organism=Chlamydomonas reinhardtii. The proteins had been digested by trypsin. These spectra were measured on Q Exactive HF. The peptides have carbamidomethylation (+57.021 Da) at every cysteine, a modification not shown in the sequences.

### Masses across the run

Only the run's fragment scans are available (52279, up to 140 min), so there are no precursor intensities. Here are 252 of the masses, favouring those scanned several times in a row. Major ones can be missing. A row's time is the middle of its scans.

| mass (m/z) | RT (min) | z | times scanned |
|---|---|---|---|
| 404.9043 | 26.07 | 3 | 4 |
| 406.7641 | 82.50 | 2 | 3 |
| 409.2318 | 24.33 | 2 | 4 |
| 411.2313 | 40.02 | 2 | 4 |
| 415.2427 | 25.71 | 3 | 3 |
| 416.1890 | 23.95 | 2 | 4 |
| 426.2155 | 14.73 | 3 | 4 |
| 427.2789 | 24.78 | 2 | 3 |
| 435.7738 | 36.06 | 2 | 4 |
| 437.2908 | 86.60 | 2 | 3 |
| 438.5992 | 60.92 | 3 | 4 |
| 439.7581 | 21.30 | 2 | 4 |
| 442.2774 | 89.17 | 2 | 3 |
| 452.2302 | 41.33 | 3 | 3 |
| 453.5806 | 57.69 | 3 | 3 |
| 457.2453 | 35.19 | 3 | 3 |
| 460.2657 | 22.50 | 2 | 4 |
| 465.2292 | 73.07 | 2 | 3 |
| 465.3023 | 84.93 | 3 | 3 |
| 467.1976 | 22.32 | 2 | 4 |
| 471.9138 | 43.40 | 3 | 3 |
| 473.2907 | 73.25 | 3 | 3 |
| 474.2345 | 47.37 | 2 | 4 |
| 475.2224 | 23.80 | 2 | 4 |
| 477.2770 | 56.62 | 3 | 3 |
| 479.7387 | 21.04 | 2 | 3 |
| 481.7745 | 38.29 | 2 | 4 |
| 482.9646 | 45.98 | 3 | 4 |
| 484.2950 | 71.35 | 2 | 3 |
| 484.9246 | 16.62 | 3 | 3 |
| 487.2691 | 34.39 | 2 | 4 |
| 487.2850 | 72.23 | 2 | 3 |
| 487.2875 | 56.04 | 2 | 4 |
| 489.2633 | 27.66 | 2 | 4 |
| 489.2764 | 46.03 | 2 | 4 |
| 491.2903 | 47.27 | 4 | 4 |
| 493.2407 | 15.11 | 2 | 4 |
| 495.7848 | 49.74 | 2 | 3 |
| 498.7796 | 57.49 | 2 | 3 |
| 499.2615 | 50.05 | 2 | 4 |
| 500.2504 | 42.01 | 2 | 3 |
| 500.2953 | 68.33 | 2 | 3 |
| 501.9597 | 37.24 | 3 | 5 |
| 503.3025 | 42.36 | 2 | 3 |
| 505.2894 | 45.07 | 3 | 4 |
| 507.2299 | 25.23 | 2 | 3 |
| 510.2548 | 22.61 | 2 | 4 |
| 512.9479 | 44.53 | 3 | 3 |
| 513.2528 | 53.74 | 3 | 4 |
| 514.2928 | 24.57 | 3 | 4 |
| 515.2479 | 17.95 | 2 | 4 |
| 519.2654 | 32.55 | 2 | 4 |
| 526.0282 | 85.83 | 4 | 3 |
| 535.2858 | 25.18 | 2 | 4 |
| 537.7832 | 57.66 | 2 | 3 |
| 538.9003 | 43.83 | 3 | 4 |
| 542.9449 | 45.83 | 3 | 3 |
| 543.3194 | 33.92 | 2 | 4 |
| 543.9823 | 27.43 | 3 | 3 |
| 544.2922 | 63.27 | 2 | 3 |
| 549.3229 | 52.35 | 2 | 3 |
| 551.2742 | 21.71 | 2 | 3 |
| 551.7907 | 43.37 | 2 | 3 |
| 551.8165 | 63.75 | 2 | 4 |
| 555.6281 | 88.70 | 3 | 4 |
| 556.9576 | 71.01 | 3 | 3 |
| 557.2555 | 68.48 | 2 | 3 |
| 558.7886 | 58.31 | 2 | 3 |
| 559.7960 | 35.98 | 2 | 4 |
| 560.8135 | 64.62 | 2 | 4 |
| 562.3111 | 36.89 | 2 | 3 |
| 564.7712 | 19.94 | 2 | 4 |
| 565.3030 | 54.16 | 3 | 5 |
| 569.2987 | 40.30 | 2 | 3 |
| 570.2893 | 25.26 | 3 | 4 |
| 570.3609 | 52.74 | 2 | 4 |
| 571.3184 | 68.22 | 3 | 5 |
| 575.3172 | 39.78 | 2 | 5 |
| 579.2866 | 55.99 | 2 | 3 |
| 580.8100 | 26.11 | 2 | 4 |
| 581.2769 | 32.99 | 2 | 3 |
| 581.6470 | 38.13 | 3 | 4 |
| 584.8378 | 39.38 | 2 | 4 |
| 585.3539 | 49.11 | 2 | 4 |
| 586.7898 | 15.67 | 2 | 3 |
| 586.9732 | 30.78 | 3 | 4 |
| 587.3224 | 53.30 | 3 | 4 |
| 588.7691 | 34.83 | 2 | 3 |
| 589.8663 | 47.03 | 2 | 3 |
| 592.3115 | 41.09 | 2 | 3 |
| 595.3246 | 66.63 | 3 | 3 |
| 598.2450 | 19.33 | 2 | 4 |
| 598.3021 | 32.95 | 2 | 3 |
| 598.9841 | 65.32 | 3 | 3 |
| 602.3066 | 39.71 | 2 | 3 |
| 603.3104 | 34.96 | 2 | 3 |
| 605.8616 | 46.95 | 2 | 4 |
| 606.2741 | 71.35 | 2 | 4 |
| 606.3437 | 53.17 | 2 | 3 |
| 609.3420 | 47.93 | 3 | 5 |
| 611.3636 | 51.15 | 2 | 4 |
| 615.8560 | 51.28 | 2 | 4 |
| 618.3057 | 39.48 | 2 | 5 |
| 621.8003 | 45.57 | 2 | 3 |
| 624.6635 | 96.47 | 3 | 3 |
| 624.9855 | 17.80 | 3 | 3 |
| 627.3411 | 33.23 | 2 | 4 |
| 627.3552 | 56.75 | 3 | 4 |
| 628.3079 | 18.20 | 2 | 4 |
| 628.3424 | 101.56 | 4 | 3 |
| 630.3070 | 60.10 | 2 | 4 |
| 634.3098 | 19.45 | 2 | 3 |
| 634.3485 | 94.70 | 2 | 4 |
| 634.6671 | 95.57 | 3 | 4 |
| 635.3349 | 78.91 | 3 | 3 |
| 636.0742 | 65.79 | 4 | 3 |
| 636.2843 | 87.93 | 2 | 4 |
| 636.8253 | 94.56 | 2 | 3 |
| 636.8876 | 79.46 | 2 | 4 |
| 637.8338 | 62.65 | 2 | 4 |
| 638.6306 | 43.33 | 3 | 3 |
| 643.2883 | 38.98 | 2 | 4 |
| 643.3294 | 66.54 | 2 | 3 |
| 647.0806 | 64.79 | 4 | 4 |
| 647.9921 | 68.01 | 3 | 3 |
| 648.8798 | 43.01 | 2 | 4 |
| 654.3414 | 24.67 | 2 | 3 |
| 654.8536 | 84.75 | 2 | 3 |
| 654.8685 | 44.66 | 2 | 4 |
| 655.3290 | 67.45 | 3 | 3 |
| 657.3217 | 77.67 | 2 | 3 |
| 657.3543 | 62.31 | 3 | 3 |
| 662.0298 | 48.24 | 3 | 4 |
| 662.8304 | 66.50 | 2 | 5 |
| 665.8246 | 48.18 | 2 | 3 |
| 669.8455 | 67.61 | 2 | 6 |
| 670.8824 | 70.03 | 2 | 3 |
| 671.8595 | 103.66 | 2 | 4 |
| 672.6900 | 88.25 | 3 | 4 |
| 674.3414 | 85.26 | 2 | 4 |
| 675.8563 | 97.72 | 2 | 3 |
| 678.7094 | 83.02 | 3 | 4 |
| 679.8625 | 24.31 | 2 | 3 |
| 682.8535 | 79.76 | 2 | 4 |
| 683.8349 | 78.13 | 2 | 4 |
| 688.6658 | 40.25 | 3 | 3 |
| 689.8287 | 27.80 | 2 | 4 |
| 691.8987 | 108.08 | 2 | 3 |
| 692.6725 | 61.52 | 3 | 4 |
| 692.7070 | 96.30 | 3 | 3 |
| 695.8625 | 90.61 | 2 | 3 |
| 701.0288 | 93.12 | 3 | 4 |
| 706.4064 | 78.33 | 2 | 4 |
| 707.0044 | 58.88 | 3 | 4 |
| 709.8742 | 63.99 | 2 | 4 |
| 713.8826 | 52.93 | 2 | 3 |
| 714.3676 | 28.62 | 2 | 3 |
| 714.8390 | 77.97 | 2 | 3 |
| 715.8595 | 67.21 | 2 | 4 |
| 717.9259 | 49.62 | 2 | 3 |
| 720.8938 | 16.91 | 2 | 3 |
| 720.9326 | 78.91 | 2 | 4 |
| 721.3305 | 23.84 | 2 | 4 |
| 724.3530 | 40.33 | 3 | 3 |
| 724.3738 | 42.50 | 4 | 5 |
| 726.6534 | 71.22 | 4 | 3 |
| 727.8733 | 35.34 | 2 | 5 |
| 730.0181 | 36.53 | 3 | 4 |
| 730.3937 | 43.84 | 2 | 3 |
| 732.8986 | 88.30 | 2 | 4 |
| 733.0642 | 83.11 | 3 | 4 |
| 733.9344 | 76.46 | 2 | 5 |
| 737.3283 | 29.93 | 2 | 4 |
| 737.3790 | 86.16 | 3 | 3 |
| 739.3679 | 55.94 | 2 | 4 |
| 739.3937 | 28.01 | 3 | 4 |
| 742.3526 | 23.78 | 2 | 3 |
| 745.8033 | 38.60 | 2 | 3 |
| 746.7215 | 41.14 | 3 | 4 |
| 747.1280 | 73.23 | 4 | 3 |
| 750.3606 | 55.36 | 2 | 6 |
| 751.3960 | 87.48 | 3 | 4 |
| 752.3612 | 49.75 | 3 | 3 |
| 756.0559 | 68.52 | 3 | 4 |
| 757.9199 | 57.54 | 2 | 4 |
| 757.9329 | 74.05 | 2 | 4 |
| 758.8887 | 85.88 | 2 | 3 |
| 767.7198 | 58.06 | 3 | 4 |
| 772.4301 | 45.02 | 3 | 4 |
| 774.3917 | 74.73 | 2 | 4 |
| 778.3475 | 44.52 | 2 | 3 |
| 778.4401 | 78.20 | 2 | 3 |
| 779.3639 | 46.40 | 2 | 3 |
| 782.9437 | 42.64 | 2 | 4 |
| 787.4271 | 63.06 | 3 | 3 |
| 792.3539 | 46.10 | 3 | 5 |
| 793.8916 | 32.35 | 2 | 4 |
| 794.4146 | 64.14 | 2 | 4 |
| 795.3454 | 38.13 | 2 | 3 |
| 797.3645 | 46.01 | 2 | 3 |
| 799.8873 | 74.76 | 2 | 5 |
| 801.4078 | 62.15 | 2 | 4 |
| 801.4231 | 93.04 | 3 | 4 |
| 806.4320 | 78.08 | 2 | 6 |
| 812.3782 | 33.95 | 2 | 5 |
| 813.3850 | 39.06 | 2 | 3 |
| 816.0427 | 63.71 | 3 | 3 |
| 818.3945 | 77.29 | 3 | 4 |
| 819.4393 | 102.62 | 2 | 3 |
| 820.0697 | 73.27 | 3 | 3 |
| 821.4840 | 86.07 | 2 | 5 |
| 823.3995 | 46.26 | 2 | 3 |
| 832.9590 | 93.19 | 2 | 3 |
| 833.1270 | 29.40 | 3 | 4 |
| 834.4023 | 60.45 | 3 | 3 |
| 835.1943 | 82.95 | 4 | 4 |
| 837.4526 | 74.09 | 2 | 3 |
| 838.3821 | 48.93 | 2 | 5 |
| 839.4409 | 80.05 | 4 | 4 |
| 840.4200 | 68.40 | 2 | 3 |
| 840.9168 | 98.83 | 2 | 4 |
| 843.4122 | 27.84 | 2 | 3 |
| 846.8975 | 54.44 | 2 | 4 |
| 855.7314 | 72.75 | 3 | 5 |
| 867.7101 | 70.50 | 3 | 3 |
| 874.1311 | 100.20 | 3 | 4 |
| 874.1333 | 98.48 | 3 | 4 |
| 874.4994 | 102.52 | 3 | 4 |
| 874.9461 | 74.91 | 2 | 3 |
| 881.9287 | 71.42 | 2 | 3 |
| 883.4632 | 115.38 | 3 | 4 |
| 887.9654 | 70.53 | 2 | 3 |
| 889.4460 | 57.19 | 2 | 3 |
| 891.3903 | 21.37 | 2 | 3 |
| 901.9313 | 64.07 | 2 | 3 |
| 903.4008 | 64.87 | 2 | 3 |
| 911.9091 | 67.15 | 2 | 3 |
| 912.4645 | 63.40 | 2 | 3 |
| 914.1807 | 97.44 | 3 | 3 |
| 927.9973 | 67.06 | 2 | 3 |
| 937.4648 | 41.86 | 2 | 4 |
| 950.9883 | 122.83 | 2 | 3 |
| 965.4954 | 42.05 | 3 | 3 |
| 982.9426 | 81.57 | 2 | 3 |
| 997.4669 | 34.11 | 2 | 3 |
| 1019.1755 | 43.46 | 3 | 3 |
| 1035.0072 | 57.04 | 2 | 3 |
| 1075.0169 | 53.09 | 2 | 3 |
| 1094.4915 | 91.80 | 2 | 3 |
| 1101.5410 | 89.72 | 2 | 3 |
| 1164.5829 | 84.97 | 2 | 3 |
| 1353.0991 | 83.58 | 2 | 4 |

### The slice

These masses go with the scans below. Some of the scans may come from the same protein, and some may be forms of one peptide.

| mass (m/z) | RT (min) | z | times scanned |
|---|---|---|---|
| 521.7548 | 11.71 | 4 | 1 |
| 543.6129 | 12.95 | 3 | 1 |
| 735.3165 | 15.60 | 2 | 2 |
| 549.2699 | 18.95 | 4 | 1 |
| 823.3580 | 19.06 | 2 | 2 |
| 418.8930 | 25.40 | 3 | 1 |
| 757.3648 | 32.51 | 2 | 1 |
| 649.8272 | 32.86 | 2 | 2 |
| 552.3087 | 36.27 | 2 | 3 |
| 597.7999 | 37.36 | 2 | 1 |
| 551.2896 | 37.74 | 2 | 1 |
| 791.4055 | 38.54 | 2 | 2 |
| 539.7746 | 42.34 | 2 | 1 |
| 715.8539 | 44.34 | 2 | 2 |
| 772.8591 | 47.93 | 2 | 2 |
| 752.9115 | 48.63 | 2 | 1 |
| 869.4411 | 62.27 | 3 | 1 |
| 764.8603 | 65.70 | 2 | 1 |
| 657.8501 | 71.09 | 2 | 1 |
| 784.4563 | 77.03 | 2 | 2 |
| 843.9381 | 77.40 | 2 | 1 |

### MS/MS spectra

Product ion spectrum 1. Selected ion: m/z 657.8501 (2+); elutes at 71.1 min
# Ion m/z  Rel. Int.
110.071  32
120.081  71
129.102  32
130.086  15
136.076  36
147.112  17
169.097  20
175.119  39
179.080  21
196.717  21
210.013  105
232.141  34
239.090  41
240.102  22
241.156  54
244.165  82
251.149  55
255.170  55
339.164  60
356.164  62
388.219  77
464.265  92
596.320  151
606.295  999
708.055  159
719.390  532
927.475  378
Fragment matches: 110.07 imm(H), 120.08 imm(F), 136.08 imm(Y), 175.12 y1, 232.14 y2, 241.16 b2, 251.15 internal HL, 388.22 b3, 596.32 b5, 606.30 y5, 719.39 y6, 927.48 y8
Proposed peptide: (fo)-VLFAHLPNYGR - 90%

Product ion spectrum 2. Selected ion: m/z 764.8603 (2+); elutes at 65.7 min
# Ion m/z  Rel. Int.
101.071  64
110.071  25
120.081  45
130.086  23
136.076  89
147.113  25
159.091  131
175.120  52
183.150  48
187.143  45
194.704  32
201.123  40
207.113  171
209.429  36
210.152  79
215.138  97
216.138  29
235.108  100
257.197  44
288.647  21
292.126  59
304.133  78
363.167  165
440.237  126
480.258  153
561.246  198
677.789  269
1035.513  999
Fragment matches: 101.07 imm(Q), 120.08 imm(F), 130.09 y1-NH3, 136.08 imm(Y), 147.11 y1, 159.09 imm(W), 201.12 internal TV, 207.11 a2, 235.11 b2, 363.17 b3, 480.26 y3, 1035.51 y8
Proposed peptide: AYQMPETVEFWK - 90%

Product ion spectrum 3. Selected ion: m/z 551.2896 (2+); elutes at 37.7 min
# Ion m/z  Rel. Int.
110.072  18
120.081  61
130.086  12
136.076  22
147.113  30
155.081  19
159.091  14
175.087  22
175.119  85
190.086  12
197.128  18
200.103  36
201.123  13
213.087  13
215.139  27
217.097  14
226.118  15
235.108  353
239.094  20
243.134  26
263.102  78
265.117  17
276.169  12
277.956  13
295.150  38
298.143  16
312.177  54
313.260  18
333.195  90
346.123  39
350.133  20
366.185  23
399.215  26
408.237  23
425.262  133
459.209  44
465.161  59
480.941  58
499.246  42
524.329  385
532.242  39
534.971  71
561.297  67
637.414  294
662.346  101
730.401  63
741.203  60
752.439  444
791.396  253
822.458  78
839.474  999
Fragment matches: 110.07 imm(H), 120.08 imm(F), 175.12 y1, 235.11 a2, 263.10 b2, 295.15 y2-NH3, 312.18 y2, 350.13 b3, 408.24 y3-NH3, 425.26 y3, 465.16 b4, 524.33 y4, 637.41 y5, 752.44 y6, 839.47 y7
Proposed peptide: DFSDIVLHR - 99%

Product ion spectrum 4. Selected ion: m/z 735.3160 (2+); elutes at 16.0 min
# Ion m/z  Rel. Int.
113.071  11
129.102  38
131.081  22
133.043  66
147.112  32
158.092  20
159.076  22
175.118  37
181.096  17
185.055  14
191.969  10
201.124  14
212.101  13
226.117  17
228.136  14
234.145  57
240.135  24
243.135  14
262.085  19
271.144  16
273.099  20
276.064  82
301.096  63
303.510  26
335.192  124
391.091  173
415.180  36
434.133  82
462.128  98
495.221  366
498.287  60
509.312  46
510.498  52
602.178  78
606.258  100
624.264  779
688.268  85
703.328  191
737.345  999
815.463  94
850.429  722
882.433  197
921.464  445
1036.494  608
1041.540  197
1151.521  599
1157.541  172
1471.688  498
Fragment matches: 129.10 y1-H2O, 131.08 a2, 133.04 imm(C(cam)), 147.11 y1, 159.08 b2, 234.15 y2, 243.14 internal IE, 262.09 internal TC, 276.06 internal CD, 301.10 b3-H2O, 335.19 y3, 391.09 internal CDD, 415.18 internal DDAL, 434.13 b4, 462.13 internal CDDA, 495.22 y4, 606.26 y5-H2O, 624.26 y5, 737.35 y6, 850.43 y7, 921.46 y8, 1036.49 y9, 1151.52 y10
Proposed peptide: GTCDDALIECTSK - 99%

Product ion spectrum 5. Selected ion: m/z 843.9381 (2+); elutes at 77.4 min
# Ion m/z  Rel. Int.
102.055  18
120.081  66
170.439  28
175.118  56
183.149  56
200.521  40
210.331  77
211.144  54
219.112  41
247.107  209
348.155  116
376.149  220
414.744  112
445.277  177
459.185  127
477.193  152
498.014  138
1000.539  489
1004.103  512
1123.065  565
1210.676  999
Fragment matches: 102.06 imm(E), 120.08 imm(F), 183.15 internal PL-CO, 211.14 internal PL, 219.11 a2, 247.11 b2, 348.16 a3, 376.15 b3, 445.28 y4, 459.19 b4-H2O, 477.19 b4, 1000.54 y10, 1210.68 y12
Proposed peptide: (fo)-AFETPLAEANAVAQVK - 35%

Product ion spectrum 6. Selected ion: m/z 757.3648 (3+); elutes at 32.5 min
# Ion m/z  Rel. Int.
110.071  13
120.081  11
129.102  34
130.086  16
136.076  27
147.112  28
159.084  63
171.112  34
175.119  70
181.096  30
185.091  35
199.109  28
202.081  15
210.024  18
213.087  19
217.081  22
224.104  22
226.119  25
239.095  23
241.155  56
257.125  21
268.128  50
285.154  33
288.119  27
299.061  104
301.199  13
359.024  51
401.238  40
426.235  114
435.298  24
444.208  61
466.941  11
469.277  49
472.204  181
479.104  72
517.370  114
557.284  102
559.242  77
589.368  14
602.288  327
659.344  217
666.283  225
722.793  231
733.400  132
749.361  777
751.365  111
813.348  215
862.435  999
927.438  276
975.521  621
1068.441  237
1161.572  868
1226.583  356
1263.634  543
Fragment matches: nothing assigned
Proposed peptide: no confident match

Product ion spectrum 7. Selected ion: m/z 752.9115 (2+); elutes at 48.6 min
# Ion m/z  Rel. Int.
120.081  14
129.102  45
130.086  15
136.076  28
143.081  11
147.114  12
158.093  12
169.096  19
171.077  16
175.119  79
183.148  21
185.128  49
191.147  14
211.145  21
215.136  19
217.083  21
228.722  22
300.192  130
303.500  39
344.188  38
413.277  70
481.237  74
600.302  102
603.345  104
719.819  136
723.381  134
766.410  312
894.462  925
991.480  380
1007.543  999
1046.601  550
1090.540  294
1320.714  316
Fragment matches: 136.08 imm(Y), 143.08 internal AA, 158.09 y1-NH3, 175.12 y1, 185.13 b2, 481.24 b5-NH3, 603.35 y5, 766.41 y6, 894.46 y7, 1007.54 y8
Proposed peptide: IAANQLQYSLLDR - 99%

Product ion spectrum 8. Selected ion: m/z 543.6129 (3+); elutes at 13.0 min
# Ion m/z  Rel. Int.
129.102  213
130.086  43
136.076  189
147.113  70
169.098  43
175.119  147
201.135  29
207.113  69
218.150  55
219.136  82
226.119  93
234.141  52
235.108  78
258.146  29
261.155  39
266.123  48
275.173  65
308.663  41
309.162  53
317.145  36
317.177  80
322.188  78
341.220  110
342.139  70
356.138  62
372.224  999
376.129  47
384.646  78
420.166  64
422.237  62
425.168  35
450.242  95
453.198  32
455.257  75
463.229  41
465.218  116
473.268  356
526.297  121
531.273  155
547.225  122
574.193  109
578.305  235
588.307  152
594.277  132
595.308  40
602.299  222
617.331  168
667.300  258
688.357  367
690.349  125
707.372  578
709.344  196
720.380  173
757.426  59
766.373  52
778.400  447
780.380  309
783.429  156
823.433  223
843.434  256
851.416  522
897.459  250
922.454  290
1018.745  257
Fragment matches: 129.10 y1-H2O, 130.09 y1-NH3, 136.08 imm(Y), 147.11 y1, 207.11 internal AY-CO, 218.15 y2, 226.12 internal PGA, 235.11 internal AY, 258.15 y3-NH3, 266.12 internal HQ, 275.17 y3, 322.19 b3, 372.22 y4, 450.24 b4, 455.26 y5-H2O, 465.22 internal AHQQ, 473.27 y5, 526.30 y6-H2O, 578.31 b5, 690.35 y7-NH3, 707.37 y7, 709.34 b6, 778.40 y8, 780.38 b7, 851.42 b8, 922.45 b9
Proposed peptide: IAHQQMAAAYATPGAK - 99%

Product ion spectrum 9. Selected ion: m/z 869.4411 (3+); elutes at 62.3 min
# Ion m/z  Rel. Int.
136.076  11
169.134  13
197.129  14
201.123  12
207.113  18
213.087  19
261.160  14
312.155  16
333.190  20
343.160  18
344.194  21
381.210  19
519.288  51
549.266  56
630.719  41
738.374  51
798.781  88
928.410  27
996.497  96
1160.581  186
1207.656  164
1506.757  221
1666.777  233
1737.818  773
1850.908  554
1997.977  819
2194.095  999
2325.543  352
Fragment matches: 136.08 imm(Y), 169.13 internal PV-CO, 197.13 internal PV, 201.12 b2, 213.09 internal PD, 261.16 internal FL, 312.16 internal DPV, 344.19 internal PVF, 738.37 b7-H2O, 1207.66 y11, 1506.76 y14, 1666.78 y15, 1737.82 y16, 1850.91 y17, 1997.98 y18, 2194.10 y20
Proposed peptide: ISPDPVFLACPSDSTGGIYAINRR - 90%

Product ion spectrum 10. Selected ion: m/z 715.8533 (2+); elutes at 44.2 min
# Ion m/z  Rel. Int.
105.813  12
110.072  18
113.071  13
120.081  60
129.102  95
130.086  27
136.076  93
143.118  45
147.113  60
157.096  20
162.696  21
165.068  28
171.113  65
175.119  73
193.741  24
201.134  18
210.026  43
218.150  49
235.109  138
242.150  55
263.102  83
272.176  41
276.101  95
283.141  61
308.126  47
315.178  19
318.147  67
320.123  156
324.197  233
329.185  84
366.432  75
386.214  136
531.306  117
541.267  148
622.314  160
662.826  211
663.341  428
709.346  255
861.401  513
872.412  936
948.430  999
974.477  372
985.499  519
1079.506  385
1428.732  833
Fragment matches: 120.08 imm(F), 129.10 y1-H2O, 130.09 y1-NH3, 136.08 imm(Y), 143.12 a2, 147.11 y1, 171.11 b2, 218.15 y2, 318.15 b3, 329.19 y3-NH3, 622.31 y5, 709.35 y6, 872.41 y7, 985.50 y8
Proposed peptide: GLM(ox)QLYSFEQAK - 99%

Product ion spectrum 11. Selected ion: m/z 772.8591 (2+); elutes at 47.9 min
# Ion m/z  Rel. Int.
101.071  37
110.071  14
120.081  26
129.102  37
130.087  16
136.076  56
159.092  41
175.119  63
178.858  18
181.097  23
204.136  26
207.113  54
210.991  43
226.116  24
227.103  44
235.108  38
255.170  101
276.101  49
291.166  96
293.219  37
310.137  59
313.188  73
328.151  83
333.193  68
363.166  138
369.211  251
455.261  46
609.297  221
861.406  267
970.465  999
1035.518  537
Compared with scan 2, the neutral mass is about 16.00 Da heavier. The peaks in common include that scan's b2, b3 and y8.
Fragment matches: 101.07 imm(Q), 120.08 imm(F), 129.10 y1-H2O, 130.09 y1-NH3, 136.08 imm(Y), 159.09 imm(W), 207.11 a2, 235.11 b2, 310.14 internal PET-H2O, 328.15 internal PET, 333.19 y2, 363.17 b3, 609.30 y4, 1035.52 y8
Proposed peptide: AYQM(ox)PETVEFWK - 90%

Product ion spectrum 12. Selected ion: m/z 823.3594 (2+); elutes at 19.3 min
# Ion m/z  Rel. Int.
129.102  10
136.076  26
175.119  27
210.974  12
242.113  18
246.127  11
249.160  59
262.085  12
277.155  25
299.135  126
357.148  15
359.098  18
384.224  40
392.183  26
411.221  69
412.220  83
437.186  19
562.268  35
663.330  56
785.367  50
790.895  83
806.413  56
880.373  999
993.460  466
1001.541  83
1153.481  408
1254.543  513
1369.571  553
Fragment matches: 136.08 imm(Y), 175.12 y1, 249.16 a2, 262.09 internal TC, 277.16 b2, 392.18 b3, 562.27 y4, 663.33 y5, 880.37 y7, 993.46 y8, 1153.48 y9, 1254.54 y10, 1369.57 y11
Proposed peptide: IYDTCIGCTQCVR - 99%

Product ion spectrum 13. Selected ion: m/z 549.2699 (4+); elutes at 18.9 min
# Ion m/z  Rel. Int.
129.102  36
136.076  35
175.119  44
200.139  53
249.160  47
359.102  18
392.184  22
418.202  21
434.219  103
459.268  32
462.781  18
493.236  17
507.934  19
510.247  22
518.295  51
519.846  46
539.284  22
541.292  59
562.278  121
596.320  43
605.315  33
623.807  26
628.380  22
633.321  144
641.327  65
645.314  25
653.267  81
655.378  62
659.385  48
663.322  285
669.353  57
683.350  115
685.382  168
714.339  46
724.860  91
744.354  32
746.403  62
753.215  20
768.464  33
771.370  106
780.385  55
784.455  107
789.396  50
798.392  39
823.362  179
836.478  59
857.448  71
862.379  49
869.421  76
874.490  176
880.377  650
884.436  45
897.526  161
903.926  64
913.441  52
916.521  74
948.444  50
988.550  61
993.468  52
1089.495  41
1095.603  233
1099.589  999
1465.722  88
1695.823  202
Compared with scan 12, this peptide measures about 548.35 Da heavier. Recurring here: that scan's y1, y4, y5, y7 and y8.
Fragment matches: 136.08 imm(Y), 175.12 y1, 392.18 internal IYD, 434.22 y3, 562.28 y4, 645.31 y5-H2O, 663.32 y5, 823.36 y6, 862.38 y7-H2O, 880.38 y7, 993.47 y8
Proposed peptide: AHIVKIYDTCIGCTQCVR - 90%

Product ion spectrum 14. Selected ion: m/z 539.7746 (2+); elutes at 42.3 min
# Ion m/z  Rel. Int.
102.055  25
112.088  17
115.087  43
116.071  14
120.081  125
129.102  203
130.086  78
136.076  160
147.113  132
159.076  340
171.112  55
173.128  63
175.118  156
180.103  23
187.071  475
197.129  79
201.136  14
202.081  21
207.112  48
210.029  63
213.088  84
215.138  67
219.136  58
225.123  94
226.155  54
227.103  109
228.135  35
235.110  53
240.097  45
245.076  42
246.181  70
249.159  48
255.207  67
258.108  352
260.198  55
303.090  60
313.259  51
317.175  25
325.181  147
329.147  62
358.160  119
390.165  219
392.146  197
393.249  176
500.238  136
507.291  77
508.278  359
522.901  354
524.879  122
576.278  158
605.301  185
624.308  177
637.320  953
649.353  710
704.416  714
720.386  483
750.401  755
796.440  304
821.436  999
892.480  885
Fragment matches: 102.06 imm(E), 120.08 imm(F), 129.10 y1-H2O, 130.09 y1-NH3, 147.11 y1, 159.08 a2, 187.07 b2, 240.10 b3-H2O, 245.08 internal ED, 246.18 y2, 258.11 b3, 329.15 b4, 358.16 internal IED, 392.15 internal EDF, 393.25 y3, 508.28 y4, 637.32 y5, 750.40 y6, 821.44 y7, 892.48 y8
Proposed peptide: DAAAIEDFVK - 99%

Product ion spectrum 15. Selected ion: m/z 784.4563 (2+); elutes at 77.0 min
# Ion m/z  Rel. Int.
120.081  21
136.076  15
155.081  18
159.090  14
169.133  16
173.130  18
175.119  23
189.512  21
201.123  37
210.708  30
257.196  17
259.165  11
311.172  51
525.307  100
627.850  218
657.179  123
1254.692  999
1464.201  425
Fragment matches: 173.13 a2, 175.12 y1, 201.12 b2, 627.85 y11 2+, 1254.69 y11
Proposed peptide: SLLPVDKLVEAVER - 60%

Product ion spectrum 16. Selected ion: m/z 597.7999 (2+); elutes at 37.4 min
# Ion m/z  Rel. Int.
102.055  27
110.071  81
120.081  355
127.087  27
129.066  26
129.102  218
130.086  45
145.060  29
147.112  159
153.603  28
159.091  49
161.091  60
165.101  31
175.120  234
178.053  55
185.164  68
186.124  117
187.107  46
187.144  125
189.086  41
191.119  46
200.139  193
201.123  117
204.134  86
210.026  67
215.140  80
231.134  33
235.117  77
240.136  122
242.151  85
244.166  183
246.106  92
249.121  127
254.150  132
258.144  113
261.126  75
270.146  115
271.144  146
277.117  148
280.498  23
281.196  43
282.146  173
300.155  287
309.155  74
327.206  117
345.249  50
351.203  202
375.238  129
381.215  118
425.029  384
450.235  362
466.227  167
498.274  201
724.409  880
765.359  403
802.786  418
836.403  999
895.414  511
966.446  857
Fragment matches: 102.06 imm(E), 120.08 imm(F), 129.10 y1-H2O, 130.09 y1-NH3, 147.11 y1, 161.09 a2, 186.12 y2-H2O, 187.11 y2-NH3, 189.09 b2, 204.13 y2, 242.15 internal GLA, 246.11 b3, 258.14 internal SGL, 282.15 internal AVE-H2O, 300.16 internal AVE, 351.20 y3, 466.23 y4, 836.40 y8
Proposed peptide: TSGLAAVEDFGK - 75%

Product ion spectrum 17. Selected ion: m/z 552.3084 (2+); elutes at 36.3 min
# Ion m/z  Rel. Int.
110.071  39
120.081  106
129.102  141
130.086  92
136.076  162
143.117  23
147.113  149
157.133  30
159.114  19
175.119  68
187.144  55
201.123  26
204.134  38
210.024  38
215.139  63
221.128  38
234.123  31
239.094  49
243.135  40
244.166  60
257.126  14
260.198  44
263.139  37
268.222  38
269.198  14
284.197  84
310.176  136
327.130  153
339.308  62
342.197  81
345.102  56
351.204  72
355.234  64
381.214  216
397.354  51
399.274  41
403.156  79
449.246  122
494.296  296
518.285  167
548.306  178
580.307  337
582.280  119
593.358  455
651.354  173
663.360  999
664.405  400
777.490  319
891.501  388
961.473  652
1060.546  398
Fragment matches: 129.10 y1-H2O, 130.09 y1-NH3, 136.08 imm(Y), 147.11 y1, 284.20 internal LAV, 310.18 y2, 327.13 b3, 355.23 internal AVIA, 381.21 y3, 494.30 y4, 593.36 y5, 664.41 y6, 777.49 y7
Proposed peptide: DPNLAVIAYK - 99%

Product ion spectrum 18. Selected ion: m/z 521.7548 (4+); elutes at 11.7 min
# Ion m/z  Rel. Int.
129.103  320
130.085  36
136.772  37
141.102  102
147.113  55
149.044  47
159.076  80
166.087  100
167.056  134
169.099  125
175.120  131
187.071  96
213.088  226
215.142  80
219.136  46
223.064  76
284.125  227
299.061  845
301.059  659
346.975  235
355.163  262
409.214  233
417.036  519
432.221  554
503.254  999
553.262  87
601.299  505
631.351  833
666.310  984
Fragment matches: 141.10 a2, 159.08 internal DA-CO, 169.10 b2, 175.12 y1, 187.07 internal DA, 213.09 internal PD, 284.13 b3, 355.16 b4, 409.21 y8 2+, 432.22 y4, 503.25 y5, 631.35 y6, 666.31 y13 2+
Proposed peptide: APDAAGAAKAEQADADKAGAER - 90%

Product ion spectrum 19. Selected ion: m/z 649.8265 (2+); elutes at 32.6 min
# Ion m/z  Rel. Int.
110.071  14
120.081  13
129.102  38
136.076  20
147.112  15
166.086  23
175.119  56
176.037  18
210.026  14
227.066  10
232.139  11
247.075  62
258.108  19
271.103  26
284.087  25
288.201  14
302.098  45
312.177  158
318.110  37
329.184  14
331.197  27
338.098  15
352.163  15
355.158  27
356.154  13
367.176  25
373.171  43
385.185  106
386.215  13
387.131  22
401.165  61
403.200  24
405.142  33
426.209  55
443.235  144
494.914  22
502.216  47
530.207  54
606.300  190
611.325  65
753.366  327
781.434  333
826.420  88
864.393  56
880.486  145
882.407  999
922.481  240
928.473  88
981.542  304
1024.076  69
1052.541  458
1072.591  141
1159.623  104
Fragment matches: 110.07 imm(H), 175.12 y1, 176.04 b1, 247.08 b2, 312.18 y2, 318.11 b3, 329.18 internal ASLG, 387.13 b4-H2O, 405.14 b4, 611.33 y5, 781.43 y7, 981.54 y9
Proposed peptide: (fo)-M(ox)AASLGIAIDHR - 90%

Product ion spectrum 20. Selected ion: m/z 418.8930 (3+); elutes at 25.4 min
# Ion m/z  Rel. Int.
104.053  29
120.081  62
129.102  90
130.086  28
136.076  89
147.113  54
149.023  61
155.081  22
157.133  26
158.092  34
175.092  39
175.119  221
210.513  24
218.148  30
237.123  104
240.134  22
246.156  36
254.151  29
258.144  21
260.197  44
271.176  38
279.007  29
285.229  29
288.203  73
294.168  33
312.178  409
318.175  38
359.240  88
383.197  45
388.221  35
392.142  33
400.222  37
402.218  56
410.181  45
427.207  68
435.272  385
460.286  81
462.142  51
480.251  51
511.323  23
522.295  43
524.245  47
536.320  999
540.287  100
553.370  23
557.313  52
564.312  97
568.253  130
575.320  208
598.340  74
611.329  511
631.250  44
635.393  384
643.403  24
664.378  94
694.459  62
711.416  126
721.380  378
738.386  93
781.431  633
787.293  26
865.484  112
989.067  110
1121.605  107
Relative to scan 19, this peptide measures about 43.98 Da lighter. The peaks in common include that scan's y1, y2, y5 and y7.
Fragment matches: 104.05 imm(M), 158.09 y1-NH3, 175.09 a2, 175.12 y1, 240.13 internal SLG-H2O, 258.14 internal SLG, 294.17 y2-H2O, 312.18 y2, 410.18 y3-NH3, 427.21 y3, 540.29 y4, 611.33 y5, 781.43 y7
Proposed peptide: MAASLGIAIDHR - 99%

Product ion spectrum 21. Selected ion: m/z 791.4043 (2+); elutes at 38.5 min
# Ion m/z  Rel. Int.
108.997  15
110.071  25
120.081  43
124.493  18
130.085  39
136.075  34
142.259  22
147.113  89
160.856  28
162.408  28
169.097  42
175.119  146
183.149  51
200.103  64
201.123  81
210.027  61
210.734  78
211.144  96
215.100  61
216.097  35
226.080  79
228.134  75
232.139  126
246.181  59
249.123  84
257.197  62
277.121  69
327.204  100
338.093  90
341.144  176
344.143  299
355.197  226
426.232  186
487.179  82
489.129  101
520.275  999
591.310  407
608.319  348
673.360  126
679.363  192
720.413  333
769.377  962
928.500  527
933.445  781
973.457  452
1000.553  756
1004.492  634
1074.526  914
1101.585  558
Fragment matches: 110.07 imm(H), 120.08 imm(F), 130.09 y1-NH3, 147.11 y1, 216.10 a2, 226.08 b2-H2O, 246.18 y2, 341.14 b3, 720.41 y7, 928.50 y9, 933.45 b9, 1004.49 b10
Proposed peptide: (fo)-SQPLEAHAAAFANVK - 90%

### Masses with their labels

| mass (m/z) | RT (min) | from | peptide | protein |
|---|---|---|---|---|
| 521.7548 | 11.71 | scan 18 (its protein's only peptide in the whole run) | APDAAGAAKAEQADADKAGAER | Uncharacterized protein (A8JBA3) (rests on one peptide) |
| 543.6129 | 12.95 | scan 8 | IAHQQMAAAYATPGAK | phosphoribosylaminoimidazole carboxylase (A8IJJ8) |
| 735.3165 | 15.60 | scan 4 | GTCDDALIECTSK | Clathrin heavy chain (A0A2K3E2B8) |
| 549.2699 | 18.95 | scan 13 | AHIVKIYDTCIGCTQCVR | psaC |
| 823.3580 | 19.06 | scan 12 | IYDTCIGCTQCVR | psaC |
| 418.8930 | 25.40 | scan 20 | MAASLGIAIDHR | 60S ribosomal protein L13 (A8IUV7) |
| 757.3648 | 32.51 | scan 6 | unknown | - |
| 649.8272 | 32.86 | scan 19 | (fo)-M(ox)AASLGIAIDHR | 60S ribosomal protein L13 (A8IUV7) |
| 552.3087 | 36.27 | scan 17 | DPNLAVIAYK | Clathrin heavy chain (A0A2K3E2B8) |
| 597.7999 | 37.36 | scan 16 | TSGLAAVEDFGK (uncertain) | NADP-dependent oxidoreductase domain-containing protein (A0A2K3CUT8), if the peptide is right |
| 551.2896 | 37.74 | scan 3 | DFSDIVLHR | AAA+ ATPase domain-containing protein (A0A2K3DV76) |
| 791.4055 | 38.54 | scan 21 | (fo)-SQPLEAHAAAFANVK | Clathrin heavy chain (A0A2K3E2B8) |
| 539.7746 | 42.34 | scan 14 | DAAAIEDFVK | phosphoribosylaminoimidazole carboxylase (A8IJJ8) |
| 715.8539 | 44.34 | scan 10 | GLM(ox)QLYSFEQAK | Clathrin heavy chain (A0A2K3E2B8) |
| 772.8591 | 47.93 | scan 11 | AYQM(ox)PETVEFWK | Clathrin heavy chain (A0A2K3E2B8) |
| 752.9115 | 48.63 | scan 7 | IAANQLQYSLLDR | NADP-dependent oxidoreductase domain-containing protein (A0A2K3CUT8) |
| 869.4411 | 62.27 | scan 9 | ISPDPVFLACPSDSTGGIYAINRR | Clathrin heavy chain (A0A2K3E2B8) |
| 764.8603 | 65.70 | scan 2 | AYQMPETVEFWK | Clathrin heavy chain (A0A2K3E2B8) |
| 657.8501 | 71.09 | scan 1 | (fo)-VLFAHLPNYGR | Clathrin heavy chain (A0A2K3E2B8) |
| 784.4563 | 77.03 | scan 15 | SLLPVDKLVEAVER (uncertain) | Clathrin heavy chain (A0A2K3E2B8), if the peptide is right |
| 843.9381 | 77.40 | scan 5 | (fo)-AFETPLAEANAVAQVK (only a guess) | 60S ribosomal protein L13 (A8IUV7), if the peptide is right |

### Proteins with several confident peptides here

- Scans 1, 2, 4, 9, 10, 11, 17 and 21: 7 peptides of Clathrin heavy chain (CHLRE_02g101400v5, A0A2K3E2B8). These scans cover residues 104-115, 187-213, 308-331, 924-933, 935-947 and 1227-1237 of its 1711 residues. Scan 15 may belong here too.
- Scans 8 and 14: 2 peptides of phosphoribosylaminoimidazole carboxylase (CHLRE_12g503300v5, A8IJJ8). These scans cover residues 126-135 and 401-416 of its 651 residues.
- Scans 12 and 13: 2 peptides of Photosystem I iron-sulfur center (psaC, Q00914). These scans cover residues 2-19 of its 81 residues.